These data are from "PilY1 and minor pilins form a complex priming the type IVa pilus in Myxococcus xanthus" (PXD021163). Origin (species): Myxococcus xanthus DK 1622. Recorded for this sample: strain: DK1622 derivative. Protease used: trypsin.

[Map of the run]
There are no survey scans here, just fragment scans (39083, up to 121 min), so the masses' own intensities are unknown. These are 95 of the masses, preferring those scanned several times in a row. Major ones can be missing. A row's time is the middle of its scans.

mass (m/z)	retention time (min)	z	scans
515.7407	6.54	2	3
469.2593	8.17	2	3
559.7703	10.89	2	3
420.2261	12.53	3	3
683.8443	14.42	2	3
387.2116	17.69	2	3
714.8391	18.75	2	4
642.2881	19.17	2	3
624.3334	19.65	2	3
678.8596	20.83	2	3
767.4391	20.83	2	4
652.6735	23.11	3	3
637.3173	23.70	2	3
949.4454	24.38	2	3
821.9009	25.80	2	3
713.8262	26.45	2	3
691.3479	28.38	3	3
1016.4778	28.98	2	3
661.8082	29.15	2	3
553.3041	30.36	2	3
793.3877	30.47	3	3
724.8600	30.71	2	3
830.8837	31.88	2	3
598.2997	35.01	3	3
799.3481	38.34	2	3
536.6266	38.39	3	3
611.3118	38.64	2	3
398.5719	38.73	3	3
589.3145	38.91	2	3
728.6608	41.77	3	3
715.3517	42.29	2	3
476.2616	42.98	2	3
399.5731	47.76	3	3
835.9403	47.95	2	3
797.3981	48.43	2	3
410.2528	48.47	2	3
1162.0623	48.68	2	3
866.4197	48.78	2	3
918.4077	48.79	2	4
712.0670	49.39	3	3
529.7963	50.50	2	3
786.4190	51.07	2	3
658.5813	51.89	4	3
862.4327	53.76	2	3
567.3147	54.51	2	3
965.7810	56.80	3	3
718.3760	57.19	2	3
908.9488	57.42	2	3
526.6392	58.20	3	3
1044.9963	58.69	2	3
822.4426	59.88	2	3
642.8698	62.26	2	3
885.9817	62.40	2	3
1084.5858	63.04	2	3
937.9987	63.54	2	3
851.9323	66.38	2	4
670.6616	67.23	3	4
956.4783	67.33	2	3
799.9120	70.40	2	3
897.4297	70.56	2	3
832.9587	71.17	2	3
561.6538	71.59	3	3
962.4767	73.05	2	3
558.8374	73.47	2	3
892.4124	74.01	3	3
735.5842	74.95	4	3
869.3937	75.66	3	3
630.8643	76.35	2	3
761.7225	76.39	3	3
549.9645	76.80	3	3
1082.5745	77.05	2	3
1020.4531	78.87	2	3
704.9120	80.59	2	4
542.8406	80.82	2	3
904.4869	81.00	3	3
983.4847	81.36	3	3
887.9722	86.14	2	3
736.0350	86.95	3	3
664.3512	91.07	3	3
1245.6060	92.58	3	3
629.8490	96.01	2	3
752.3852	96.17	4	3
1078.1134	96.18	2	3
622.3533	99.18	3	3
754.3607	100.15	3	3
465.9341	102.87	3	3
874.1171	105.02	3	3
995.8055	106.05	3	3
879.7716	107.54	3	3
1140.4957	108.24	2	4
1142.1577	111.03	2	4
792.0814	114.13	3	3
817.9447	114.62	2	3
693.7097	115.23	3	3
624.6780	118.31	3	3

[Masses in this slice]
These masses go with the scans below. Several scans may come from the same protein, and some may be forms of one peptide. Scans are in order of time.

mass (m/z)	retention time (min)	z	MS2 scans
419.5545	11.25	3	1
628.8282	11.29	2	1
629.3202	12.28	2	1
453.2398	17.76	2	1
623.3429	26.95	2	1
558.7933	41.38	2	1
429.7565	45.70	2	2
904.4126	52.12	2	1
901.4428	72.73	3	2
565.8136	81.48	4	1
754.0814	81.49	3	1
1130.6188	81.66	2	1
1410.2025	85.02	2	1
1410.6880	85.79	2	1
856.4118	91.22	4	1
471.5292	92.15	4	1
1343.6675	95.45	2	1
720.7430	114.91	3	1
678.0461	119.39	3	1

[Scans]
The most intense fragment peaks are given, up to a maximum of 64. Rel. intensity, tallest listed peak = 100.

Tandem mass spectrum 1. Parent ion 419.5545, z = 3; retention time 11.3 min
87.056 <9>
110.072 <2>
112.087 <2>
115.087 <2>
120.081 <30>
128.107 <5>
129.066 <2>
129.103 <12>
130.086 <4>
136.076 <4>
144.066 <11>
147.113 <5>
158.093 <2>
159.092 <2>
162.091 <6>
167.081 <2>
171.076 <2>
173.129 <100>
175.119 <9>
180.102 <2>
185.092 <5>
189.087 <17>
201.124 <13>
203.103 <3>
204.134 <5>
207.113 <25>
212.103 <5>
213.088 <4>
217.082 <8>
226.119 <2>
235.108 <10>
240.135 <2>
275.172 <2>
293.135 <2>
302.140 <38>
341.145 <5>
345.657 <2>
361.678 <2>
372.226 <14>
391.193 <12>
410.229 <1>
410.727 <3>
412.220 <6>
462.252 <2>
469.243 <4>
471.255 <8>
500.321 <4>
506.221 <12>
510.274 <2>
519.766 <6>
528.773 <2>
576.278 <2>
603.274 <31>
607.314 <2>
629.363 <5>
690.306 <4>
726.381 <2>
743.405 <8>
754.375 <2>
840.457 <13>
Putative IDs:
  SLDTPNEKPAGK (99%)
Protein: Frizzy aggregation protein FrzCD (frzCD, P43500)
Matched peaks:
87.056 <9> imm N
110.072 <2> ?
112.087 <2> ?
115.087 <2> ?
120.081 <30> ?
128.107 <5> ?
129.066 <2> ?
129.103 <12> y1-H2O
130.086 <4> y1-NH3
136.076 <4> ?
144.066 <11> ?
147.113 <5> y1
158.093 <2> ?
159.092 <2> ?
162.091 <6> ?
167.081 <2> ?
171.076 <2> ?
173.129 <100> a2
175.119 <9> ?
180.102 <2> ?
185.092 <5> ?
189.087 <17> ?
201.124 <13> b2
203.103 <3> ?
204.134 <5> y2
207.113 <25> ?
212.103 <5> ?
213.088 <4> ?
217.082 <8> ?
226.119 <2> int. PAG
235.108 <10> ?
240.135 <2> ?
275.172 <2> y3
293.135 <2> ?
302.140 <38> ?
341.145 <5> int. PNE
345.657 <2> ?
361.678 <2> ?
372.226 <14> y4
391.193 <12> ?
410.229 <1> ?
410.727 <3> ?
412.220 <6> y8-NH3++
462.252 <2> y9-H2O++
469.243 <4> int. PNEK
471.255 <8> y9++
500.321 <4> y5
506.221 <12> ?
510.274 <2> ?
519.766 <6> y10-H2O++
528.773 <2> y10++
576.278 <2> ?
603.274 <31> ?
607.314 <2> ?
629.363 <5> y6
690.306 <4> ?
726.381 <2> y7-NH3
743.405 <8> y7
754.375 <2> ?
840.457 <13> y8

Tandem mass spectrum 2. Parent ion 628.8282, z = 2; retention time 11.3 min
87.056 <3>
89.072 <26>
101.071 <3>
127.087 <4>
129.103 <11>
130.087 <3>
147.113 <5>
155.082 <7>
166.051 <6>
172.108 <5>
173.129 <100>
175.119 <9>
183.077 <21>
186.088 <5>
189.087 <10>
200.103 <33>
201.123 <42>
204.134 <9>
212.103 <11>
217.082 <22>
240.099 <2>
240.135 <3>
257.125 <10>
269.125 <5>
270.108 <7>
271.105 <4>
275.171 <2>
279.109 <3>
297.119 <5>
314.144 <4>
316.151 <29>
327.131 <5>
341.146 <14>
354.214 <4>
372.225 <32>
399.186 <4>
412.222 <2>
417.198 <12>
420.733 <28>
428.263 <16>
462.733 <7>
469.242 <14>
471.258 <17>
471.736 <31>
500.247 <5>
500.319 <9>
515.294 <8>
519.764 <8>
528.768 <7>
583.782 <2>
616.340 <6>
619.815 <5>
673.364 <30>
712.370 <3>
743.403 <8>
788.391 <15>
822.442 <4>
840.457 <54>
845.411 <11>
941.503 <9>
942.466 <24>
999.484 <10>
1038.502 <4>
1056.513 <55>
Same neutral mass as scan 1, in a different charge state and at about the same time. Recurring here: that scan's y2, y3, y4, y5, y7, y8, y9++ and y10++.
Putative IDs:
  SLDTPNEKPAGK (99%)
Protein: Frizzy aggregation protein FrzCD (frzCD, P43500)
Matched peaks:
87.056 <3> imm N
89.072 <26> ?
101.071 <3> ?
127.087 <4> ?
129.103 <11> y1-H2O
130.087 <3> y1-NH3
147.113 <5> y1
155.082 <7> ?
166.051 <6> ?
172.108 <5> ?
173.129 <100> a2
175.119 <9> ?
183.077 <21> ?
186.088 <5> ?
189.087 <10> int. DT-CO
200.103 <33> ?
201.123 <42> b2
204.134 <9> y2
212.103 <11> int. PN
217.082 <22> int. DT
240.099 <2> ?
240.135 <3> ?
257.125 <10> ?
269.125 <5> ?
270.108 <7> ?
271.105 <4> ?
275.171 <2> y3
279.109 <3> ?
297.119 <5> ?
314.144 <4> ?
316.151 <29> b3
327.131 <5> ?
341.146 <14> int. PNE
354.214 <4> y4-H2O
372.225 <32> y4
399.186 <4> b4-H2O
412.222 <2> y8-NH3++
417.198 <12> b4
420.733 <28> y8++
428.263 <16> ?
462.733 <7> ?
469.242 <14> int. PNEK
471.258 <17> y9++
471.736 <31> ?
500.247 <5> ?
500.319 <9> y5
515.294 <8> ?
519.764 <8> y10-H2O++
528.768 <7> y10++
583.782 <2> ?
616.340 <6> ?
619.815 <5> ?
673.364 <30> ?
712.370 <3> ?
743.403 <8> y7
788.391 <15> ?
822.442 <4> y8-H2O
840.457 <54> y8
845.411 <11> ?
941.503 <9> y9
942.466 <24> ?
999.484 <10> ?
1038.502 <4> ?
1056.513 <55> ?

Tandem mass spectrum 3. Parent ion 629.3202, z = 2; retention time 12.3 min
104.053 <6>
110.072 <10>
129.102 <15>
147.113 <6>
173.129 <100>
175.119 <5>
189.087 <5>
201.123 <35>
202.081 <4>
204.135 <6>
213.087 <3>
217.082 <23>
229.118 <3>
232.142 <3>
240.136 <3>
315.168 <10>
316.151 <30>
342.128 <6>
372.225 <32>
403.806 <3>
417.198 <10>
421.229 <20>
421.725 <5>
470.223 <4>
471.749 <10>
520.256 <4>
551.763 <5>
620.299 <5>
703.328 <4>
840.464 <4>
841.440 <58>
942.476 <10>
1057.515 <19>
Compared with scan 2, this peptide measures about 0.98 Da heavier. The peaks in common include that scan's b2, b3, b4, y1, y2 and y4. Moved by the same mass, divided by the ion's charge: scan 2's y8 to 841.44, y8++ to 421.23, y9++ to 471.75.
Putative IDs:
  SLDTPN(deam)EKPAGK (90%)
Protein: Frizzy aggregation protein FrzCD (frzCD, P43500)
Matched peaks:
104.053 <6> ?
110.072 <10> ?
129.102 <15> y1-H2O
147.113 <6> y1
173.129 <100> a2
175.119 <5> ?
189.087 <5> int. DT-CO
201.123 <35> b2
202.081 <4> ?
204.135 <6> y2
213.087 <3> int. PN(deam)
217.082 <23> int. DT
229.118 <3> int. LD
232.142 <3> ?
240.136 <3> ?
315.168 <10> ?
316.151 <30> b3
342.128 <6> int. PN(deam)E
372.225 <32> y4
403.806 <3> ?
417.198 <10> b4
421.229 <20> y8++
421.725 <5> ?
470.223 <4> int. PN(deam)EK
471.749 <10> y9++
520.256 <4> y10-H2O++
551.763 <5> ?
620.299 <5> ?
703.328 <4> ?
840.464 <4> ?
841.440 <58> y8
942.476 <10> ?
1057.515 <19> y10

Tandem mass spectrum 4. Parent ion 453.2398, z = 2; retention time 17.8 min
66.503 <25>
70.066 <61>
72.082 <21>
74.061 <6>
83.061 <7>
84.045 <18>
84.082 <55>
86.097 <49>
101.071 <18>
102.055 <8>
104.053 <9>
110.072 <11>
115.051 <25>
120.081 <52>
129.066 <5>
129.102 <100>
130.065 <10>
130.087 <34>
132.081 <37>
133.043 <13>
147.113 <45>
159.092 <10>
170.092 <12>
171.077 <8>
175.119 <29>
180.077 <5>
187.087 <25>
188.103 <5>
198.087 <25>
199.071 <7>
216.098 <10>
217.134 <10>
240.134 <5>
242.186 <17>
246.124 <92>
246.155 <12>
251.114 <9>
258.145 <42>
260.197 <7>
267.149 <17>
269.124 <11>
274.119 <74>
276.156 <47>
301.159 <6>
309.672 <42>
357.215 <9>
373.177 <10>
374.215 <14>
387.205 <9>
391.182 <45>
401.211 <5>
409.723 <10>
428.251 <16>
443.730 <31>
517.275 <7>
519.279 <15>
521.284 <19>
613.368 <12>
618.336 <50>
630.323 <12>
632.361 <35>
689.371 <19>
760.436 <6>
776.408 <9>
Putative IDs:
  SWLKN(deam)EK (99%)
Protein: Dipeptidyl-peptidase (MXAN_3774, Q1D5W7)
Matched peaks:
66.503 <25> ?
70.066 <61> ?
72.082 <21> ?
74.061 <6> ?
83.061 <7> ?
84.045 <18> imm E-H2O
84.082 <55> imm K-NH3
86.097 <49> imm L/I
101.071 <18> ?
102.055 <8> imm E
104.053 <9> ?
110.072 <11> ?
115.051 <25> ?
120.081 <52> ?
129.066 <5> ?
129.102 <100> y1-H2O
130.065 <10> ?
130.087 <34> y1-NH3
132.081 <37> ?
133.043 <13> ?
147.113 <45> y1
159.092 <10> imm W
170.092 <12> ?
171.077 <8> ?
175.119 <29> ?
180.077 <5> ?
187.087 <25> ?
188.103 <5> ?
198.087 <25> ?
199.071 <7> ?
216.098 <10> ?
217.134 <10> ?
240.134 <5> ?
242.186 <17> ?
246.124 <92> a2
246.155 <12> ?
251.114 <9> ?
258.145 <42> y2-H2O
260.197 <7> ?
267.149 <17> ?
269.124 <11> ?
274.119 <74> b2
276.156 <47> y2
301.159 <6> ?
309.672 <42> ?
357.215 <9> int. LKN(deam)
373.177 <10> ?
374.215 <14> ?
387.205 <9> b3
391.182 <45> y3
401.211 <5> y6-NH3++
409.723 <10> y6++
428.251 <16> ?
443.730 <31> ?
517.275 <7> ?
519.279 <15> y4
521.284 <19> ?
613.368 <12> ?
618.336 <50> ?
630.323 <12> b5
632.361 <35> y5
689.371 <19> ?
760.436 <6> ?
776.408 <9> ?

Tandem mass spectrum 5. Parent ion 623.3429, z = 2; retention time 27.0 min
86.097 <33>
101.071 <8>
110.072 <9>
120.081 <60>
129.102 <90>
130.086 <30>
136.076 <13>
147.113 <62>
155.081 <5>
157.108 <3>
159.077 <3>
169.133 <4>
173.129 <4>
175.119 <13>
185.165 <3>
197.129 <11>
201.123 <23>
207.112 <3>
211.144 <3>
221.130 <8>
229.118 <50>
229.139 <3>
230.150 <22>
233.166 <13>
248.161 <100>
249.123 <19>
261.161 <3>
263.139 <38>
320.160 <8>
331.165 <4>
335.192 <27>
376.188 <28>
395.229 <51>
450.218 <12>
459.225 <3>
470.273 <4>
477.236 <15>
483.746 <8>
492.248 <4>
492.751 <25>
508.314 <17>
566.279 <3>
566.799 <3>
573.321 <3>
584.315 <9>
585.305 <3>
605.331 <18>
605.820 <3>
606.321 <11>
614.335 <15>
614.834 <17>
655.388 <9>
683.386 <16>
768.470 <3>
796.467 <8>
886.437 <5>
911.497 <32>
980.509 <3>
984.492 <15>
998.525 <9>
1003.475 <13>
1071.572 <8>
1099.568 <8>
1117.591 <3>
Putative IDs:
  RLAENVLDSTK (99%)
Protein: Frizzy aggregation protein FrzCD (frzCD, P43500)
Matched peaks:
86.097 <33> imm L/I
101.071 <8> ?
110.072 <9> ?
120.081 <60> ?
129.102 <90> y1-H2O
130.086 <30> y1-NH3
136.076 <13> ?
147.113 <62> y1
155.081 <5> ?
157.108 <3> ?
159.077 <3> ?
169.133 <4> ?
173.129 <4> ?
175.119 <13> ?
185.165 <3> ?
197.129 <11> ?
201.123 <23> ?
207.112 <3> ?
211.144 <3> ?
221.130 <8> ?
229.118 <50> ?
229.139 <3> ?
230.150 <22> y2-H2O
233.166 <13> ?
248.161 <100> y2
249.123 <19> ?
261.161 <3> ?
263.139 <38> ?
320.160 <8> ?
331.165 <4> ?
335.192 <27> y3
376.188 <28> ?
395.229 <51> ?
450.218 <12> y4
459.225 <3> ?
470.273 <4> b4
477.236 <15> ?
483.746 <8> ?
492.248 <4> ?
492.751 <25> ?
508.314 <17> ?
566.279 <3> ?
566.799 <3> ?
573.321 <3> ?
584.315 <9> b5
585.305 <3> ?
605.331 <18> ?
605.820 <3> ?
606.321 <11> ?
614.335 <15> precursor-H2O++
614.834 <17> precursor-NH3++
655.388 <9> a6
683.386 <16> b6
768.470 <3> a7
796.467 <8> b7
886.437 <5> ?
911.497 <32> b8
980.509 <3> b9-H2O
984.492 <15> ?
998.525 <9> b9
1003.475 <13> ?
1071.572 <8> y10-H2O
1099.568 <8> b10
1117.591 <3> ?

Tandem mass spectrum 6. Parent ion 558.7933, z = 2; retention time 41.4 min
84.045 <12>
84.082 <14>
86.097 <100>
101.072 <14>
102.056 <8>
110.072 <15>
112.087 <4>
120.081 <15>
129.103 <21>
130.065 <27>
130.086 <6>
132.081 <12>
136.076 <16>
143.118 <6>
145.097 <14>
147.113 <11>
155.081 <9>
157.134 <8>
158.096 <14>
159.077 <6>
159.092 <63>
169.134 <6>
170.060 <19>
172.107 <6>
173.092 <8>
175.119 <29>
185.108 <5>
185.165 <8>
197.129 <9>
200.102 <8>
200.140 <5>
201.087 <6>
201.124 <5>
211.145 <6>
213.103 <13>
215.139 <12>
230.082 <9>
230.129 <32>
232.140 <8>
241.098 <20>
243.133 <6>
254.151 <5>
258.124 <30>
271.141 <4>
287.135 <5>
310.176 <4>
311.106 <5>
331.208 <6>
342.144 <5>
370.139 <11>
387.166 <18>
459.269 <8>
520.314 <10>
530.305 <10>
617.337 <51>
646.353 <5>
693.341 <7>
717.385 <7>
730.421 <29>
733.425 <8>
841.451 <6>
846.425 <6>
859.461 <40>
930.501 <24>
Putative IDs:
  WAEISAQVGR (99%)
Protein: DAGKc domain-containing protein (MXAN_4683, Q1D3C4)
Matched peaks:
84.045 <12> imm E-H2O
84.082 <14> ?
86.097 <100> imm L/I
101.072 <14> imm Q
102.056 <8> imm E
110.072 <15> ?
112.087 <4> imm R-NH3
120.081 <15> ?
129.103 <21> ?
130.065 <27> ?
130.086 <6> ?
132.081 <12> ?
136.076 <16> ?
143.118 <6> ?
145.097 <14> ?
147.113 <11> ?
155.081 <9> ?
157.134 <8> ?
158.096 <14> ?
159.077 <6> int. SA
159.092 <63> imm W
169.134 <6> ?
170.060 <19> ?
172.107 <6> int. AQ-CO
173.092 <8> int. AE-CO
175.119 <29> y1
185.108 <5> ?
185.165 <8> ?
197.129 <9> ?
200.102 <8> int. AQ
200.140 <5> ?
201.087 <6> int. AE
201.124 <5> int. IS
211.145 <6> ?
213.103 <13> ?
215.139 <12> int. EI-CO
230.082 <9> ?
230.129 <32> a2
232.140 <8> y2
241.098 <20> ?
243.133 <6> int. EI
254.151 <5> ?
258.124 <30> b2
271.141 <4> ?
287.135 <5> int. SAQ
310.176 <4> ?
311.106 <5> ?
331.208 <6> y3
342.144 <5> ?
370.139 <11> ?
387.166 <18> b3
459.269 <8> y4
520.314 <10> ?
530.305 <10> y5
617.337 <51> y6
646.353 <5> ?
693.341 <7> ?
717.385 <7> ?
730.421 <29> y7
733.425 <8> ?
841.451 <6> y8-H2O
846.425 <6> ?
859.461 <40> y8
930.501 <24> y9

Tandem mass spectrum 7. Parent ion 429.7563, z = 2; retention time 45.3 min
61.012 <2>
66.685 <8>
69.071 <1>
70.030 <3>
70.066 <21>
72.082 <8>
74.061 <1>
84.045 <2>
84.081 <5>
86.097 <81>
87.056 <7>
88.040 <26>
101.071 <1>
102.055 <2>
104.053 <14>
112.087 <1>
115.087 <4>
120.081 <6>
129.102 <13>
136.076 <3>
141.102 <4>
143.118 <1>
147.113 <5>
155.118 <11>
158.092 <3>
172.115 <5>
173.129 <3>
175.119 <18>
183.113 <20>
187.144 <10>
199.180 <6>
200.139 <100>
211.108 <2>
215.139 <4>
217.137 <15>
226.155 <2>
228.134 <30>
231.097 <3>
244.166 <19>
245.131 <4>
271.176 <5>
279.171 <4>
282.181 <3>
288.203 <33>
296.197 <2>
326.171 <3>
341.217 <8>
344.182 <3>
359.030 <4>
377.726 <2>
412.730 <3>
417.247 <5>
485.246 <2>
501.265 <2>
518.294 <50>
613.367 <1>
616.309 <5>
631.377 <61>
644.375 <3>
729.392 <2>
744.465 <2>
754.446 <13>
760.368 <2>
Putative IDs:
  NLITEIR (99%)
Protein: Frizzy aggregation protein FrzCD (frzCD, P43500)
Matched peaks:
61.012 <2> ?
66.685 <8> ?
69.071 <1> ?
70.030 <3> ?
70.066 <21> ?
72.082 <8> ?
74.061 <1> imm T
84.045 <2> imm E-H2O
84.081 <5> ?
86.097 <81> imm L/I
87.056 <7> a1
88.040 <26> ?
101.071 <1> ?
102.055 <2> imm E
104.053 <14> ?
112.087 <1> imm R-NH3
115.087 <4> ?
120.081 <6> ?
129.102 <13> ?
136.076 <3> ?
141.102 <4> ?
143.118 <1> ?
147.113 <5> ?
155.118 <11> ?
158.092 <3> y1-NH3
172.115 <5> ?
173.129 <3> ?
175.119 <18> y1
183.113 <20> ?
187.144 <10> int. IT-CO
199.180 <6> ?
200.139 <100> a2
211.108 <2> b2-NH3
215.139 <4> int. IT
217.137 <15> ?
226.155 <2> ?
228.134 <30> b2
231.097 <3> int. TE
244.166 <19> ?
245.131 <4> ?
271.176 <5> y2-NH3
279.171 <4> ?
282.181 <3> ?
288.203 <33> y2
296.197 <2> ?
326.171 <3> int. ITE-H2O
341.217 <8> b3
344.182 <3> int. ITE
359.030 <4> ?
377.726 <2> ?
412.730 <3> ?
417.247 <5> y3
485.246 <2> ?
501.265 <2> y4-NH3
518.294 <50> y4
613.367 <1> y5-H2O
616.309 <5> ?
631.377 <61> y5
644.375 <3> ?
729.392 <2> ?
744.465 <2> y6
754.446 <13> ?
760.368 <2> ?

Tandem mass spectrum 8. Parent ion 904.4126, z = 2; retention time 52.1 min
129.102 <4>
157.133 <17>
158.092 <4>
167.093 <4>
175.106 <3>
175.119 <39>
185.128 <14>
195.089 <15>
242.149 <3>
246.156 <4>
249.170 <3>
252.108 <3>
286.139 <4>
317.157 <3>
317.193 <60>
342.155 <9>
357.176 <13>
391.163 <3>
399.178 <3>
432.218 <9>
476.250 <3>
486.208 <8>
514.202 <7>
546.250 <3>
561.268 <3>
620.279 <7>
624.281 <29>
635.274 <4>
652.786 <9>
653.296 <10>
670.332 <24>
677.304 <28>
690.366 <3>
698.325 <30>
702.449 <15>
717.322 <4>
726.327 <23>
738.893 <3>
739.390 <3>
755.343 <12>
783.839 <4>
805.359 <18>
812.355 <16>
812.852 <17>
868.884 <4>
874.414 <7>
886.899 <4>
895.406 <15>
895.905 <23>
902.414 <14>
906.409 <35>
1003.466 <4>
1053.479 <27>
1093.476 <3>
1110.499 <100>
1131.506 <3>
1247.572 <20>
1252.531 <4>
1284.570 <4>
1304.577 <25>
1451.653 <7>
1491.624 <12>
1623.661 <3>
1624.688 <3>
Putative IDs:
  ALGDFGHGFTQGGMDAAR (99%)
Protein: DAGKc domain-containing protein (MXAN_4683, Q1D3C4)
Matched peaks:
129.102 <4> ?
157.133 <17> a2
158.092 <4> y1-NH3
167.093 <4> int. GH-CO
175.106 <3> ?
175.119 <39> y1
185.128 <14> b2
195.089 <15> int. GH
242.149 <3> b3
246.156 <4> y2
249.170 <3> ?
252.108 <3> int. GHG
286.139 <4> int. LGD
317.157 <3> ?
317.193 <60> y3
342.155 <9> int. FGH
357.176 <13> b4
391.163 <3> ?
399.178 <3> int. FGHG
432.218 <9> y4
476.250 <3> ?
486.208 <8> ?
514.202 <7> ?
546.250 <3> ?
561.268 <3> b6
620.279 <7> y6
624.281 <29> y12++
635.274 <4> ?
652.786 <9> y13++
653.296 <10> ?
670.332 <24> a7
677.304 <28> y7
690.366 <3> ?
698.325 <30> b7
702.449 <15> ?
717.322 <4> y14-H2O++
726.327 <23> y14++
738.893 <3> ?
739.390 <3> ?
755.343 <12> b8
783.839 <4> y15++
805.359 <18> y8
812.355 <16> y16++
812.852 <17> y16++ 13C
868.884 <4> y17++
874.414 <7> a9
886.899 <4> ?
895.406 <15> precursor-H2O++
895.905 <23> precursor-NH3++
902.414 <14> b9
906.409 <35> y9
1003.466 <4> b10
1053.479 <27> y10
1093.476 <3> y11-NH3
1110.499 <100> y11
1131.506 <3> b11
1247.572 <20> y12
1252.531 <4> ?
1284.570 <4> ?
1304.577 <25> y13
1451.653 <7> y14
1491.624 <12> b15
1623.661 <3> ?
1624.688 <3> ?

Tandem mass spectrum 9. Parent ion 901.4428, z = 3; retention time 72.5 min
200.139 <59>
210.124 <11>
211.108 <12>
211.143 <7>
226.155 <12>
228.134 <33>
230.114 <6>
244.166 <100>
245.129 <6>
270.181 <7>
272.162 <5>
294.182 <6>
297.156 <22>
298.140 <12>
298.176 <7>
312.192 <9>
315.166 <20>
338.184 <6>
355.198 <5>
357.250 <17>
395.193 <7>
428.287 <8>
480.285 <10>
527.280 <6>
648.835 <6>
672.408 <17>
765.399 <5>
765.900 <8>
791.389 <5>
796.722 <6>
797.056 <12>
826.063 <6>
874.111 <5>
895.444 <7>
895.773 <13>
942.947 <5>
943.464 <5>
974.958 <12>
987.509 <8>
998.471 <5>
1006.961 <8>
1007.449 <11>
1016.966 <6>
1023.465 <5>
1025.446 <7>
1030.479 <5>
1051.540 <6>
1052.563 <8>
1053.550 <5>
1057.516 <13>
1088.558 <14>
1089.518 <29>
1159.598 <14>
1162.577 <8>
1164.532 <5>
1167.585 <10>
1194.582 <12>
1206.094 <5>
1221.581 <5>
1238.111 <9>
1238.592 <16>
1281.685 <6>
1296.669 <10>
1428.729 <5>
Putative IDs:
  QVSPITQM(ox)AGTFEHATGEEPFALPK (99%)
Protein: Dipeptidyl-peptidase (MXAN_3774, Q1D5W7)
Matched peaks:
200.139 <59> a2
210.124 <11> b2-H2O
211.108 <12> b2-NH3
211.143 <7> int. PI
226.155 <12> y2-H2O
228.134 <33> b2
230.114 <6> int. TQ
244.166 <100> y2
245.129 <6> int. PF
270.181 <7> ?
272.162 <5> ?
294.182 <6> int. PIT-H2O
297.156 <22> b3-H2O
298.140 <12> b3-NH3
298.176 <7> int. SPI
312.192 <9> int. PIT
315.166 <20> b3
338.184 <6> ?
355.198 <5> ?
357.250 <17> y3
395.193 <7> b4-NH3
428.287 <8> y4
480.285 <10> ?
527.280 <6> ?
648.835 <6> y12++
672.408 <17> y6
765.399 <5> ?
765.900 <8> ?
791.389 <5> ?
796.722 <6> y22+++
797.056 <12> y22+++ 13C
826.063 <6> ?
874.111 <5> ?
895.444 <7> precursor-H2O+++
895.773 <13> precursor-NH3+++
942.947 <5> ?
943.464 <5> ?
974.958 <12> y18++
987.509 <8> y9
998.471 <5> ?
1006.961 <8> b19-H2O++
1007.449 <11> b19-NH3++
1016.966 <6> ?
1023.465 <5> ?
1025.446 <7> ?
1030.479 <5> y19-NH3++
1051.540 <6> ?
1052.563 <8> ?
1053.550 <5> ?
1057.516 <13> y20-CH4SO++
1088.558 <14> y10
1089.518 <29> y20++
1159.598 <14> y11
1162.577 <8> y22-CH4SO++
1164.532 <5> b22-H2O++
1167.585 <10> ?
1194.582 <12> y22++
1206.094 <5> ?
1221.581 <5> b23-NH3++
1238.111 <9> ?
1238.592 <16> ?
1281.685 <6> ?
1296.669 <10> y12
1428.729 <5> ?

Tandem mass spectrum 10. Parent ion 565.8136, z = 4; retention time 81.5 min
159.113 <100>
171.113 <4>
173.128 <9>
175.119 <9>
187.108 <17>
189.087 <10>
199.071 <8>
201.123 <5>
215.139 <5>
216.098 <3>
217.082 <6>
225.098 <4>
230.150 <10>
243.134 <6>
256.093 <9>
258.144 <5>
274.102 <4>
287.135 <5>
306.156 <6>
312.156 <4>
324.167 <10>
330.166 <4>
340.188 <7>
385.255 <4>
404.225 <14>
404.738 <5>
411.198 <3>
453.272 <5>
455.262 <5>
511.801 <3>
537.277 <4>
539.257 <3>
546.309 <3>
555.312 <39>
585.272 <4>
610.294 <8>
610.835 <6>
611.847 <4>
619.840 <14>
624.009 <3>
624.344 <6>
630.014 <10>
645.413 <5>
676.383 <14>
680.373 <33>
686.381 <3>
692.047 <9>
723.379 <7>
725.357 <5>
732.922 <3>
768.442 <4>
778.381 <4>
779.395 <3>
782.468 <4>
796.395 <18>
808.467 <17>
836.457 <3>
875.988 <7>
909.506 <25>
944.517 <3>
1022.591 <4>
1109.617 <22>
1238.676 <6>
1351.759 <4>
Putative IDs:
  SVSVHSQAIIESLTKIYGATR (99%)
Protein: Dipeptidyl-peptidase (MXAN_3774, Q1D5W7)
Matched peaks:
159.113 <100> a2
171.113 <4> ?
173.128 <9> int. SL-CO
175.119 <9> y1
187.108 <17> b2
189.087 <10> int. ES-CO
199.071 <8> int. ES-H2O
201.123 <5> int. SL
215.139 <5> int. LT
216.098 <3> int. SQ
217.082 <6> int. ES
225.098 <4> int. HS
230.150 <10> int. TK
243.134 <6> int. IE
256.093 <9> ?
258.144 <5> ?
274.102 <4> ?
287.135 <5> int. SQA
306.156 <6> int. SVH-H2O
312.156 <4> int. IES-H2O
324.167 <10> int. SVH
330.166 <4> int. IES
340.188 <7> ?
385.255 <4> ?
404.225 <14> y4
404.738 <5> y7++
411.198 <3> int. SVHS
453.272 <5> ?
455.262 <5> y8++
511.801 <3> y9++
537.277 <4> ?
539.257 <3> ?
546.309 <3> y10-H2O++
555.312 <39> ?
585.272 <4> ?
610.294 <8> ?
610.835 <6> y11-H2O++
611.847 <4> ?
619.840 <14> y11++
624.009 <3> ?
624.344 <6> ?
630.014 <10> y17+++
645.413 <5> ?
676.383 <14> y12++
680.373 <33> y6
686.381 <3> ?
692.047 <9> y19+++
723.379 <7> ?
725.357 <5> b7
732.922 <3> y13++
768.442 <4> y14++
778.381 <4> b8-H2O
779.395 <3> ?
782.468 <4> ?
796.395 <18> b8
808.467 <17> y7
836.457 <3> ?
875.988 <7> y16++
909.506 <25> y8
944.517 <3> y17++
1022.591 <4> y9
1109.617 <22> ?
1238.676 <6> y11
1351.759 <4> y12

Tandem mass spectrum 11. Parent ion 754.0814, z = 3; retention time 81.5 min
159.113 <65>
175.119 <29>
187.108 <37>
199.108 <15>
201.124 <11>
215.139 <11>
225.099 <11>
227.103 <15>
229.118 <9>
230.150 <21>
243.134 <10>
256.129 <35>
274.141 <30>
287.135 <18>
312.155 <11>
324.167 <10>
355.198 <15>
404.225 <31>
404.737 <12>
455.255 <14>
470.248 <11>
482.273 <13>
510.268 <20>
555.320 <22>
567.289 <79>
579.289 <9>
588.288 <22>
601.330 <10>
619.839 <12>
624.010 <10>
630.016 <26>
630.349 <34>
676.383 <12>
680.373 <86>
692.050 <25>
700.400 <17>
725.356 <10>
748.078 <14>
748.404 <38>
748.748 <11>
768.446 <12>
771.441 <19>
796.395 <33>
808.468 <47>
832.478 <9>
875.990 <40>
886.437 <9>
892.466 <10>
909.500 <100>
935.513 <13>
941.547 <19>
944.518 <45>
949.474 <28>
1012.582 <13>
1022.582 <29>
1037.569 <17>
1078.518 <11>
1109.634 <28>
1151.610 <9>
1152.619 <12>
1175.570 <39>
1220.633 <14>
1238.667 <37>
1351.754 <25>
The same neutral mass as scan 10, at another charge and at about the same time. Shared peaks include that scan's y11, y11++, y12, y12++, y14++, y16++, y17++ and y19+++.
Putative IDs:
  SVSVHSQAIIESLTKIYGATR (99%)
Protein: Dipeptidyl-peptidase (MXAN_3774, Q1D5W7)
Matched peaks:
159.113 <65> a2
175.119 <29> y1
187.108 <37> b2
199.108 <15> ?
201.124 <11> int. SL
215.139 <11> ?
225.099 <11> int. HS
227.103 <15> ?
229.118 <9> ?
230.150 <21> int. TK
243.134 <10> int. IE
256.129 <35> b3-H2O
274.141 <30> b3
287.135 <18> int. SQA
312.155 <11> ?
324.167 <10> int. SVH
355.198 <15> b4-H2O
404.225 <31> y4
404.737 <12> y7++
455.255 <14> ?
470.248 <11> ?
482.273 <13> a5
510.268 <20> b5
555.320 <22> y10++
567.289 <79> y5
579.289 <9> b6-H2O
588.288 <22> ?
601.330 <10> ?
619.839 <12> y11++
624.010 <10> ?
630.016 <26> ?
630.349 <34> ?
676.383 <12> y12++
680.373 <86> y6
692.050 <25> y19+++
700.400 <17> ?
725.356 <10> b7
748.078 <14> precursor-H2O+++
748.404 <38> precursor-NH3+++
748.748 <11> ?
768.446 <12> y14++
771.441 <19> ?
796.395 <33> b8
808.468 <47> y7
832.478 <9> y15++
875.990 <40> y16++
886.437 <9> ?
892.466 <10> ?
909.500 <100> ?
935.513 <13> y17-H2O++
941.547 <19> ?
944.518 <45> y17++
949.474 <28> ?
1012.582 <13> ?
1022.582 <29> ?
1037.569 <17> y19++
1078.518 <11> ?
1109.634 <28> y10
1151.610 <9> b11
1152.619 <12> b11 13C
1175.570 <39> ?
1220.633 <14> b12-H2O
1238.667 <37> y11
1351.754 <25> y12
Likely also present: LTDSPVC(cam)LVVPEGGSPAYLER [z=3] - b2 at 215.14; b8 at 886.44; y9 at 949.47; y10 at 1078.52; y11 at 1175.57

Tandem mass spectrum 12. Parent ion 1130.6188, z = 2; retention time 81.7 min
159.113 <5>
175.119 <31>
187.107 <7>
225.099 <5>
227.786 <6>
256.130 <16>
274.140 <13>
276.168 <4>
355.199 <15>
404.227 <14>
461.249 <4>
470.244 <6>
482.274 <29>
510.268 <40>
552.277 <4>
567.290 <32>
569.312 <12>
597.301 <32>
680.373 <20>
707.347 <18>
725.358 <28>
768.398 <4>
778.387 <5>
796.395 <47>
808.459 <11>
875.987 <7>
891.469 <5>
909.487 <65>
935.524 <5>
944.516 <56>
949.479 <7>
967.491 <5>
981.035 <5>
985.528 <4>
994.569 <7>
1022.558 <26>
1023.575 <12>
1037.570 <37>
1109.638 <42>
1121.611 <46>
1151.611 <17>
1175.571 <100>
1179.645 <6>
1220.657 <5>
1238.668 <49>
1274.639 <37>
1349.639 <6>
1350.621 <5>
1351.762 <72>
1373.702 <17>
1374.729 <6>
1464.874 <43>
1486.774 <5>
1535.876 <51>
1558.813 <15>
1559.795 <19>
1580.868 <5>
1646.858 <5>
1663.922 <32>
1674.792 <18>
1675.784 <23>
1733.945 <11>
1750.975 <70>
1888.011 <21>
The same neutral mass as scan 11, in a different charge state and at about the same time. The peaks in common include scan 11's y6, y7, y10, y11, y12, y16++, y17++ and y19++.
Putative IDs:
  SVSVHSQAIIESLTKIYGATR (99%)
Protein: Dipeptidyl-peptidase (MXAN_3774, Q1D5W7)
Matched peaks:
159.113 <5> a2
175.119 <31> y1
187.107 <7> b2
225.099 <5> int. HS
227.786 <6> ?
256.130 <16> b3-H2O
274.140 <13> b3
276.168 <4> y2
355.199 <15> b4-H2O
404.227 <14> y4
461.249 <4> ?
470.244 <6> ?
482.274 <29> a5
510.268 <40> b5
552.277 <4> ?
567.290 <32> y5
569.312 <12> ?
597.301 <32> b6
680.373 <20> y6
707.347 <18> b7-H2O
725.358 <28> b7
768.398 <4> a8
778.387 <5> b8-H2O
796.395 <47> b8
808.459 <11> y7
875.987 <7> y16++
891.469 <5> b9-H2O
909.487 <65> b9
935.524 <5> y17-H2O++
944.516 <56> y17++
949.479 <7> ?
967.491 <5> ?
981.035 <5> ?
985.528 <4> y18-NH3++
994.569 <7> a10
1022.558 <26> b10
1023.575 <12> ?
1037.570 <37> y19++
1109.638 <42> y10
1121.611 <46> precursor-H2O++
1151.611 <17> b11
1175.571 <100> ?
1179.645 <6> ?
1220.657 <5> y11-H2O
1238.668 <49> y11
1274.639 <37> ?
1349.639 <6> ?
1350.621 <5> ?
1351.762 <72> y12
1373.702 <17> ?
1374.729 <6> ?
1464.874 <43> ?
1486.774 <5> ?
1535.876 <51> y14
1558.813 <15> ?
1559.795 <19> ?
1580.868 <5> b15
1646.858 <5> ?
1663.922 <32> y15
1674.792 <18> ?
1675.784 <23> ?
1733.945 <11> y16-NH3
1750.975 <70> y16
1888.011 <21> y17
Likely also present: LTDSPVC(cam)LVVPEGGSPAYLER [z=2] - y9 at 949.48; y11 at 1175.57; y12 at 1274.64; y13 at 1373.70

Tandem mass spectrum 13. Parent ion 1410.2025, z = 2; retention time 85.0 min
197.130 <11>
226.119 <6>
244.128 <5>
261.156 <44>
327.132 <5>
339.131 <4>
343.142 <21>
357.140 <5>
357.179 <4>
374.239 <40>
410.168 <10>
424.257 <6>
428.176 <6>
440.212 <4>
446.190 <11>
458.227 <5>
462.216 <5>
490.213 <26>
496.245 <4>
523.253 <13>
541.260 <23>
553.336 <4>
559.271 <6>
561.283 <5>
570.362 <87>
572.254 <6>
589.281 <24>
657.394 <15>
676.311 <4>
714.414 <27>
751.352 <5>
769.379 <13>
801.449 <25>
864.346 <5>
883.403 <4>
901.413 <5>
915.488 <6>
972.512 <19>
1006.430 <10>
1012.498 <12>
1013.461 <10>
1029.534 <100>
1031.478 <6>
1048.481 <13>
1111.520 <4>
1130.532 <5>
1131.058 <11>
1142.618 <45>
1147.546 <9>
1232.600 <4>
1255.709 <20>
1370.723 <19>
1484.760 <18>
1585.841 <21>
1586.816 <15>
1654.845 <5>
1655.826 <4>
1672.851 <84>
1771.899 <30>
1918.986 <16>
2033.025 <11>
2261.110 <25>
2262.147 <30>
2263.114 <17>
Putative IDs:
  ALDGTTPMNFVSTNDIIGGNSGSPVINK (99%)
Protein: Dipeptidyl-peptidase (MXAN_3774, Q1D5W7)
Matched peaks:
197.130 <11> int. PV
226.119 <6> ?
244.128 <5> y2-NH3
261.156 <44> y2
327.132 <5> ?
339.131 <4> ?
343.142 <21> int. PMN
357.140 <5> ?
357.179 <4> b4
374.239 <40> y3
410.168 <10> ?
424.257 <6> int. PVIN
428.176 <6> ?
440.212 <4> b5-H2O
446.190 <11> ?
458.227 <5> b5
462.216 <5> ?
490.213 <26> int. PMNF
496.245 <4> ?
523.253 <13> ?
541.260 <23> b6-H2O
553.336 <4> y5-NH3
559.271 <6> b6
561.283 <5> ?
570.362 <87> y5
572.254 <6> ?
589.281 <24> int. PMNFV
657.394 <15> y6
676.311 <4> int. PMNFVS
714.414 <27> y7
751.352 <5> ?
769.379 <13> ?
801.449 <25> y8
864.346 <5> ?
883.403 <4> b9-H2O
901.413 <5> b9
915.488 <6> y9
972.512 <19> y10
1006.430 <10> ?
1012.498 <12> y11-NH3
1013.461 <10> ?
1029.534 <100> y11
1031.478 <6> ?
1048.481 <13> b10
1111.520 <4> ?
1130.532 <5> b11-NH3
1131.058 <11> y22++
1142.618 <45> y12
1147.546 <9> b11
1232.600 <4> ?
1255.709 <20> y13
1370.723 <19> y14
1484.760 <18> y15
1585.841 <21> y16
1586.816 <15> ?
1654.845 <5> y17-H2O
1655.826 <4> y17-NH3
1672.851 <84> y17
1771.899 <30> y18
1918.986 <16> y19
2033.025 <11> y20
2261.110 <25> y22
2262.147 <30> ?
2263.114 <17> ?

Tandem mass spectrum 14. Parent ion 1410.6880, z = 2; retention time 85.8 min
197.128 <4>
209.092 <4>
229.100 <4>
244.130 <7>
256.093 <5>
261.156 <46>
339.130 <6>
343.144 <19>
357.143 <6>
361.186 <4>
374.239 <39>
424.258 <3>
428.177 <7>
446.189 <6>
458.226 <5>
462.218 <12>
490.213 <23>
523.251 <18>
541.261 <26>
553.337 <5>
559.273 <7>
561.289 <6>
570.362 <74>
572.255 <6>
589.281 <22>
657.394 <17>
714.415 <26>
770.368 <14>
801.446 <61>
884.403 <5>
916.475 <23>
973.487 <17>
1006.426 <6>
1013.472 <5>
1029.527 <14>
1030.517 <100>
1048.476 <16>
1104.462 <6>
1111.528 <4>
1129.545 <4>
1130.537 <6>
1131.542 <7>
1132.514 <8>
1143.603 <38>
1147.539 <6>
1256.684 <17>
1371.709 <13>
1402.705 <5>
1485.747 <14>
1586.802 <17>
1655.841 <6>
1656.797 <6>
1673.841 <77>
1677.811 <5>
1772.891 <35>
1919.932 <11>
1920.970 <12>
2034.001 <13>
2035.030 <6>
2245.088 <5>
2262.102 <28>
Relative to scan 13, this peptide measures about 0.97 Da heavier. The peaks in common include that scan's b10, b11, y2, y3, y5, y6, y7 and y8. Moved by the same mass: scan 13's y9 to 916.48, y10 to 973.49, y11 to 1030.52, y12 to 1143.60, y13 to 1256.68.
Putative IDs:
  ALDGTTPMNFVSTNDIIGGN(deam)SGSPVINK (99%)
Protein: Dipeptidyl-peptidase (MXAN_3774, Q1D5W7)
Matched peaks:
197.128 <4> int. PV
209.092 <4> ?
229.100 <4> int. PM
244.130 <7> y2-NH3
256.093 <5> ?
261.156 <46> y2
339.130 <6> ?
343.144 <19> int. PMN
357.143 <6> ?
361.186 <4> int. NFV
374.239 <39> y3
424.258 <3> int. PVIN
428.177 <7> ?
446.189 <6> ?
458.226 <5> b5
462.218 <12> ?
490.213 <23> int. PMNF
523.251 <18> ?
541.261 <26> b6-H2O
553.337 <5> y5-NH3
559.273 <7> b6
561.289 <6> ?
570.362 <74> y5
572.255 <6> ?
589.281 <22> int. PMNFV
657.394 <17> y6
714.415 <26> y7
770.368 <14> ?
801.446 <61> y8
884.403 <5> ?
916.475 <23> y9
973.487 <17> y10
1006.426 <6> ?
1013.472 <5> ?
1029.527 <14> ?
1030.517 <100> y11
1048.476 <16> b10
1104.462 <6> ?
1111.528 <4> ?
1129.545 <4> b11-H2O
1130.537 <6> ?
1131.542 <7> ?
1132.514 <8> ?
1143.603 <38> y12
1147.539 <6> b11
1256.684 <17> y13
1371.709 <13> y14
1402.705 <5> ?
1485.747 <14> y15
1586.802 <17> y16
1655.841 <6> y17-H2O
1656.797 <6> y17-NH3
1673.841 <77> y17
1677.811 <5> ?
1772.891 <35> y18
1919.932 <11> ?
1920.970 <12> ?
2034.001 <13> y20
2035.030 <6> ?
2245.088 <5> y22-NH3
2262.102 <28> y22

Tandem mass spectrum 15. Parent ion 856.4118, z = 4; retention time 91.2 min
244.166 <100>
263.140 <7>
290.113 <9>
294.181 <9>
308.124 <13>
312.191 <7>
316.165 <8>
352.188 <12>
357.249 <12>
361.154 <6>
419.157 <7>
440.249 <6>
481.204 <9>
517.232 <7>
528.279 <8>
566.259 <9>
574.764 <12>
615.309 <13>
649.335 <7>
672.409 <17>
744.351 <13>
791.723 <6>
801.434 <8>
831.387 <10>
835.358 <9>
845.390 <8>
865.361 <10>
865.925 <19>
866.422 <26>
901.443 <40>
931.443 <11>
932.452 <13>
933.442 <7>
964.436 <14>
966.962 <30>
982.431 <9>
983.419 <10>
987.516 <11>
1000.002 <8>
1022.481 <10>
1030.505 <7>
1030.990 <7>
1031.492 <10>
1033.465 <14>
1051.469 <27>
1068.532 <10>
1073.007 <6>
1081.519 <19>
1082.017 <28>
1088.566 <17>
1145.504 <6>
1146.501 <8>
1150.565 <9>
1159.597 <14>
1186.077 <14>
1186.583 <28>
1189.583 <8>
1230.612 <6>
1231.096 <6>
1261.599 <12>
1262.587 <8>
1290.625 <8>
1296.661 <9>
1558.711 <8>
Relative to scan 9, the neutral mass is about 720.31 Da heavier. Shared peaks include that scan's y2, y3, y6, y9, y10, y11 and y12.
Putative IDs:
  GYSEN(deam)GKQVSPITQMAGTFEHATGEEPFALPK (95%)
Protein: Dipeptidyl-peptidase (MXAN_3774, Q1D5W7)
Matched peaks:
244.166 <100> y2
263.140 <7> ?
290.113 <9> b3-H2O
294.181 <9> int. PIT-H2O
308.124 <13> b3
312.191 <7> int. PIT
316.165 <8> int. PFA
352.188 <12> ?
357.249 <12> y3
361.154 <6> int. TQM
419.157 <7> b4-H2O
440.249 <6> int. PITQ
481.204 <9> ?
517.232 <7> b10-H2O++
528.279 <8> ?
566.259 <9> ?
574.764 <12> b11++
615.309 <13> ?
649.335 <7> ?
672.409 <17> y6
744.351 <13> ?
791.723 <6> ?
801.434 <8> ?
831.387 <10> ?
835.358 <9> ?
845.390 <8> ?
865.361 <10> b8
865.925 <19> y16++
866.422 <26> y16++ 13C
901.443 <40> y17++
931.443 <11> ?
932.452 <13> ?
933.442 <7> ?
964.436 <14> b9
966.962 <30> y18++
982.431 <9> ?
983.419 <10> ?
987.516 <11> y9
1000.002 <8> ?
1022.481 <10> y19-NH3++
1030.505 <7> ?
1030.990 <7> y19++
1031.492 <10> y19++ 13C
1033.465 <14> b10-H2O
1051.469 <27> b10
1068.532 <10> ?
1073.007 <6> y20-NH3++
1081.519 <19> y20++
1082.017 <28> y20++ 13C
1088.566 <17> y10
1145.504 <6> ?
1146.501 <8> ?
1150.565 <9> ?
1159.597 <14> y11
1186.077 <14> ?
1186.583 <28> y22++
1189.583 <8> ?
1230.612 <6> ?
1231.096 <6> ?
1261.599 <12> b12
1262.587 <8> ?
1290.625 <8> ?
1296.661 <9> y12
1558.711 <8> ?

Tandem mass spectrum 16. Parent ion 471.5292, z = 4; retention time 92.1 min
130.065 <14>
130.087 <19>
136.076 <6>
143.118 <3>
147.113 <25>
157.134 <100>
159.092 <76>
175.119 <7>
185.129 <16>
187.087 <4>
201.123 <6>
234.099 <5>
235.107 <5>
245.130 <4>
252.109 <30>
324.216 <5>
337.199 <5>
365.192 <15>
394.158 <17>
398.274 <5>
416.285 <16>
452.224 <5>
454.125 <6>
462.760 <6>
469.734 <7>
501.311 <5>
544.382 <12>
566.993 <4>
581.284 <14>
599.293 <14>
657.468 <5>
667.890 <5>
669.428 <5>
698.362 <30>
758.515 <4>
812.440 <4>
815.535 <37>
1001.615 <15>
Putative IDs:
  ALGGHLSFVWGTLKGLVK (99%)
Protein: DAGKc domain-containing protein (MXAN_4683, Q1D3C4)
Matched peaks:
130.065 <14> ?
130.087 <19> y1-NH3
136.076 <6> ?
143.118 <3> ?
147.113 <25> y1
157.134 <100> a2
159.092 <76> imm W
175.119 <7> ?
185.129 <16> b2
187.087 <4> ?
201.123 <6> int. LS
234.099 <5> ?
235.107 <5> int. SF
245.130 <4> ?
252.109 <30> int. GGH
324.216 <5> ?
337.199 <5> ?
365.192 <15> int. LGGH
394.158 <17> ?
398.274 <5> y4-H2O
416.285 <16> y4
452.224 <5> ?
454.125 <6> ?
462.760 <6> ?
469.734 <7> ?
501.311 <5> y9++
544.382 <12> y5
566.993 <4> y16+++
581.284 <14> ?
599.293 <14> ?
657.468 <5> y6
667.890 <5> y12++
669.428 <5> ?
698.362 <30> ?
758.515 <4> y7
812.440 <4> ?
815.535 <37> y8
1001.615 <15> y9

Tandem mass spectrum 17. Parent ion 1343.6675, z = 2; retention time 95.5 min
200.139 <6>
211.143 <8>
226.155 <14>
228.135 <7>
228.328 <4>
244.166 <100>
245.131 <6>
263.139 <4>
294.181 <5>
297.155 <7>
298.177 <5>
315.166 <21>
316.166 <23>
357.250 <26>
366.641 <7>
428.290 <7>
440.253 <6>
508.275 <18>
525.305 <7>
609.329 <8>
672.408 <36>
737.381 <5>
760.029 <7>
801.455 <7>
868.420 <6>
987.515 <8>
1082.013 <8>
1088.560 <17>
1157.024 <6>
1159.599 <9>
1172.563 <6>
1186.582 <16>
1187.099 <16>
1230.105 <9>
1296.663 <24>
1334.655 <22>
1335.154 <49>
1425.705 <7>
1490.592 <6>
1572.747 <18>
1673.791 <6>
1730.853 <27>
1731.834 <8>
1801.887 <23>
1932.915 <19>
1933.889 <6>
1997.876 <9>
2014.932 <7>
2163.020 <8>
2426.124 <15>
Against scan 9, this peptide measures about 15.99 Da lighter. The peaks in common include that scan's y2, y3, y4, y6, y9, y10, y11 and y12. Shifted by that mass, divided by the ion's charge: that scan's y22++ to 1186.58.
Putative IDs:
  QVSPITQMAGTFEHATGEEPFALPK (99%)
Protein: Dipeptidyl-peptidase (MXAN_3774, Q1D5W7)
Matched peaks:
200.139 <6> a2
211.143 <8> int. PI
226.155 <14> y2-H2O
228.135 <7> b2
228.328 <4> ?
244.166 <100> y2
245.131 <6> int. PF
263.139 <4> ?
294.181 <5> ?
297.155 <7> b3-H2O
298.177 <5> int. SPI
315.166 <21> b3
316.166 <23> int. PFA
357.250 <26> y3
366.641 <7> ?
428.290 <7> y4
440.253 <6> int. PITQ
508.275 <18> b5-NH3
525.305 <7> b5
609.329 <8> b6-NH3
672.408 <36> y6
737.381 <5> b7-NH3
760.029 <7> ?
801.455 <7> y7
868.420 <6> b8-NH3
987.515 <8> y9
1082.013 <8> ?
1088.560 <17> y10
1157.024 <6> b22-NH3++
1159.599 <9> y11
1172.563 <6> ?
1186.582 <16> y22++
1187.099 <16> ?
1230.105 <9> y23++
1296.663 <24> y12
1334.655 <22> precursor-H2O++
1335.154 <49> precursor-NH3++
1425.705 <7> y13
1490.592 <6> ?
1572.747 <18> ?
1673.791 <6> ?
1730.853 <27> y16
1731.834 <8> ?
1801.887 <23> y17
1932.915 <19> y18
1933.889 <6> ?
1997.876 <9> b19-NH3
2014.932 <7> b19
2163.020 <8> ?
2426.124 <15> b23-NH3

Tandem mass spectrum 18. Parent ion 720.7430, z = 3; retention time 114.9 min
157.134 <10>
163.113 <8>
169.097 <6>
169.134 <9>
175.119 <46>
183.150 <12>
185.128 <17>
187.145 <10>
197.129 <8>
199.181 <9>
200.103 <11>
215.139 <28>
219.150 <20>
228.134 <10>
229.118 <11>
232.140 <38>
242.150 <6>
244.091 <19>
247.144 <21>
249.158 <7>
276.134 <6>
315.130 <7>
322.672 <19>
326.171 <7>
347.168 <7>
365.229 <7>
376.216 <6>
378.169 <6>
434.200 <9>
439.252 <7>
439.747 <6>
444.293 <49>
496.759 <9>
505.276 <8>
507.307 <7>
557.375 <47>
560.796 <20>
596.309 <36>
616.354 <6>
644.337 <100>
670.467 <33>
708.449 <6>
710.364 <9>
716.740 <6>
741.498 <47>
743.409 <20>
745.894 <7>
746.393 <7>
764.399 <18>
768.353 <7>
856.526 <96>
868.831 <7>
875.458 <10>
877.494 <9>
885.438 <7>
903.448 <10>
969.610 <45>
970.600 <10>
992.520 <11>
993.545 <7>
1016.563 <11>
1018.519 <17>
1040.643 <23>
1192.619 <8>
Putative IDs:
  KHVAAQEIDQALDALIGLVR (99%)
Protein: Frizzy aggregation protein FrzCD (frzCD, P43500)
Matched peaks:
157.134 <10> int. AL-CO
163.113 <8> ?
169.097 <6> ?
169.134 <9> ?
175.119 <46> y1
183.150 <12> ?
185.128 <17> int. AL
187.145 <10> ?
197.129 <8> ?
199.181 <9> ?
200.103 <11> int. AQ
215.139 <28> ?
219.150 <20> ?
228.134 <10> ?
229.118 <11> int. ID
232.140 <38> ?
242.150 <6> int. VAA
244.091 <19> int. DQ
247.144 <21> ?
249.158 <7> ?
276.134 <6> ?
315.130 <7> int. DQA
322.672 <19> ?
326.171 <7> ?
347.168 <7> ?
365.229 <7> b3
376.216 <6> ?
378.169 <6> ?
434.200 <9> ?
439.252 <7> b8++
439.747 <6> ?
444.293 <49> y4
496.759 <9> b9++
505.276 <8> ?
507.307 <7> b5
557.375 <47> y5
560.796 <20> b10++
596.309 <36> b11++
616.354 <6> ?
644.337 <100> b12-NH3++
670.467 <33> y6
708.449 <6> ?
710.364 <9> b13++
716.740 <6> ?
741.498 <47> y7
743.409 <20> ?
745.894 <7> b14++
746.393 <7> b7-H2O
764.399 <18> b7
768.353 <7> ?
856.526 <96> y8
868.831 <7> ?
875.458 <10> ?
877.494 <9> b8
885.438 <7> ?
903.448 <10> ?
969.610 <45> y9
970.600 <10> ?
992.520 <11> b9
993.545 <7> b19++
1016.563 <11> y19++
1018.519 <17> ?
1040.643 <23> y10
1192.619 <8> ?

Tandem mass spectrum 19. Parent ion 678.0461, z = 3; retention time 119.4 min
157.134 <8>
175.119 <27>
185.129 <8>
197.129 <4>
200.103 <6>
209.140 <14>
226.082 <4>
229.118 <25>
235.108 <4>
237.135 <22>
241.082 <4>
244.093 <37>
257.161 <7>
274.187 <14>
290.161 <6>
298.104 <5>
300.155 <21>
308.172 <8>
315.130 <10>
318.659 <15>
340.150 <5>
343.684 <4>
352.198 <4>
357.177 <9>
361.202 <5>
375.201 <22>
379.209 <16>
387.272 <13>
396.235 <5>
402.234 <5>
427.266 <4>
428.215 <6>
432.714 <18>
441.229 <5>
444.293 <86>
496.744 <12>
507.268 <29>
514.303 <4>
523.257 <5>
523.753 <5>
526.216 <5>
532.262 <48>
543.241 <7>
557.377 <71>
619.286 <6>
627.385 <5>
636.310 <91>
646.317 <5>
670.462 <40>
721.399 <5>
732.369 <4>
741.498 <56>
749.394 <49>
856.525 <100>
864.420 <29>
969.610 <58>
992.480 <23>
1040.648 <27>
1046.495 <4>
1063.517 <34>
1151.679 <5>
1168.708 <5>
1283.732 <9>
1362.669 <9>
Relative to scan 18, this peptide measures about 128.09 Da lighter. Recurring here: that scan's y1, y4, y5, y6, y7, y8, y9 and y10. Shifted by that mass, divided by the ion's charge: that scan's b3 to 237.14 (b2 here), b5 to 379.21 (b4 here), b7 to 636.31 (b6 here), b8 to 749.39 (b7 here), b8++ to 375.20 (b7++ here).
Putative IDs:
  HVAAQEIDQALDALIGLVR (99%)
Protein: Frizzy aggregation protein FrzCD (frzCD, P43500)
Matched peaks:
157.134 <8> int. AL-CO
175.119 <27> y1
185.129 <8> int. AL
197.129 <4> ?
200.103 <6> int. AQ
209.140 <14> a2
226.082 <4> ?
229.118 <25> int. ID
235.108 <4> ?
237.135 <22> b2
241.082 <4> ?
244.093 <37> int. DQ
257.161 <7> y2-NH3
274.187 <14> y2
290.161 <6> b3-H2O
298.104 <5> ?
300.155 <21> int. ALD
308.172 <8> b3
315.130 <10> int. DQA
318.659 <15> b6++
340.150 <5> ?
343.684 <4> ?
352.198 <4> ?
357.177 <9> int. IDQ
361.202 <5> b4-H2O
375.201 <22> b7++
379.209 <16> b4
387.272 <13> y3
396.235 <5> ?
402.234 <5> ?
427.266 <4> y4-NH3
428.215 <6> int. IDQA
432.714 <18> b8++
441.229 <5> ?
444.293 <86> y4
496.744 <12> b9++
507.268 <29> b5
514.303 <4> ?
523.257 <5> b10-H2O++
523.753 <5> b10-NH3++
526.216 <5> ?
532.262 <48> b10++
543.241 <7> ?
557.377 <71> y5
619.286 <6> b6-NH3
627.385 <5> ?
636.310 <91> b6
646.317 <5> b12++
670.462 <40> y6
721.399 <5> a7
732.369 <4> b7-NH3
741.498 <56> y7
749.394 <49> b7
856.525 <100> y8
864.420 <29> b8
969.610 <58> y9
992.480 <23> b9
1040.648 <27> y10
1046.495 <4> b10-NH3
1063.517 <34> b10
1151.679 <5> y11-NH3
1168.708 <5> y11
1283.732 <9> y12
1362.669 <9> b13

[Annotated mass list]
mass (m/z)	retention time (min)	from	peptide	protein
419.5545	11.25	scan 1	SLDTPNEKPAGK	frzCD
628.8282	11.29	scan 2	SLDTPNEKPAGK	frzCD
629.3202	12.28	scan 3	SLDTPN(deam)EKPAGK	frzCD
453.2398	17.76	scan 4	SWLKN(deam)EK	Dipeptidyl-peptidase (Q1D5W7)
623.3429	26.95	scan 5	RLAENVLDSTK	frzCD
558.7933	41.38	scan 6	WAEISAQVGR	DAGKc domain-containing protein (Q1D3C4)
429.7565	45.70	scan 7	NLITEIR	frzCD
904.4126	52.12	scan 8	ALGDFGHGFTQGGMDAAR	DAGKc domain-containing protein (Q1D3C4)
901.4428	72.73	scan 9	QVSPITQM(ox)AGTFEHATGEEPFALPK	Dipeptidyl-peptidase (Q1D5W7)
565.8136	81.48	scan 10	SVSVHSQAIIESLTKIYGATR	Dipeptidyl-peptidase (Q1D5W7)
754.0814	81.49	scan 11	SVSVHSQAIIESLTKIYGATR	Dipeptidyl-peptidase (Q1D5W7)
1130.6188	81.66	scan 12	SVSVHSQAIIESLTKIYGATR	Dipeptidyl-peptidase (Q1D5W7)
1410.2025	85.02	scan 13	ALDGTTPMNFVSTNDIIGGNSGSPVINK	Dipeptidyl-peptidase (Q1D5W7)
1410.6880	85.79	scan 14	ALDGTTPMNFVSTNDIIGGN(deam)SGSPVINK	Dipeptidyl-peptidase (Q1D5W7)
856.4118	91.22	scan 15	GYSEN(deam)GKQVSPITQMAGTFEHATGEEPFALPK	Dipeptidyl-peptidase (Q1D5W7)
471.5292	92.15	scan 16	ALGGHLSFVWGTLKGLVK	DAGKc domain-containing protein (Q1D3C4)
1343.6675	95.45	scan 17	QVSPITQMAGTFEHATGEEPFALPK	Dipeptidyl-peptidase (Q1D5W7)
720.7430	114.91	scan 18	KHVAAQEIDQALDALIGLVR	frzCD
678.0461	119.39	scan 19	HVAAQEIDQALDALIGLVR	frzCD

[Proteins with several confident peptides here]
- Scans 1, 2, 3, 5, 7, 18 and 19: 5 peptides of Frizzy aggregation protein FrzCD (frzCD, P43500). These scans cover residues 2-13, 85-104, 290-300 and 304-310 of its 417 residues.
- Scans 4, 9, 10, 11, 12, 13, 14, 15 and 17: 5 peptides of Dipeptidyl-peptidase (MXAN_3774, Q1D5W7). These scans cover residues 578-644 and 673-693 of its 714 residues.
- Scans 6, 8 and 16: 3 peptides of DAGKc domain-containing protein (MXAN_4683, Q1D3C4). These scans cover residues 20-47 and 166-183 of its 308 residues.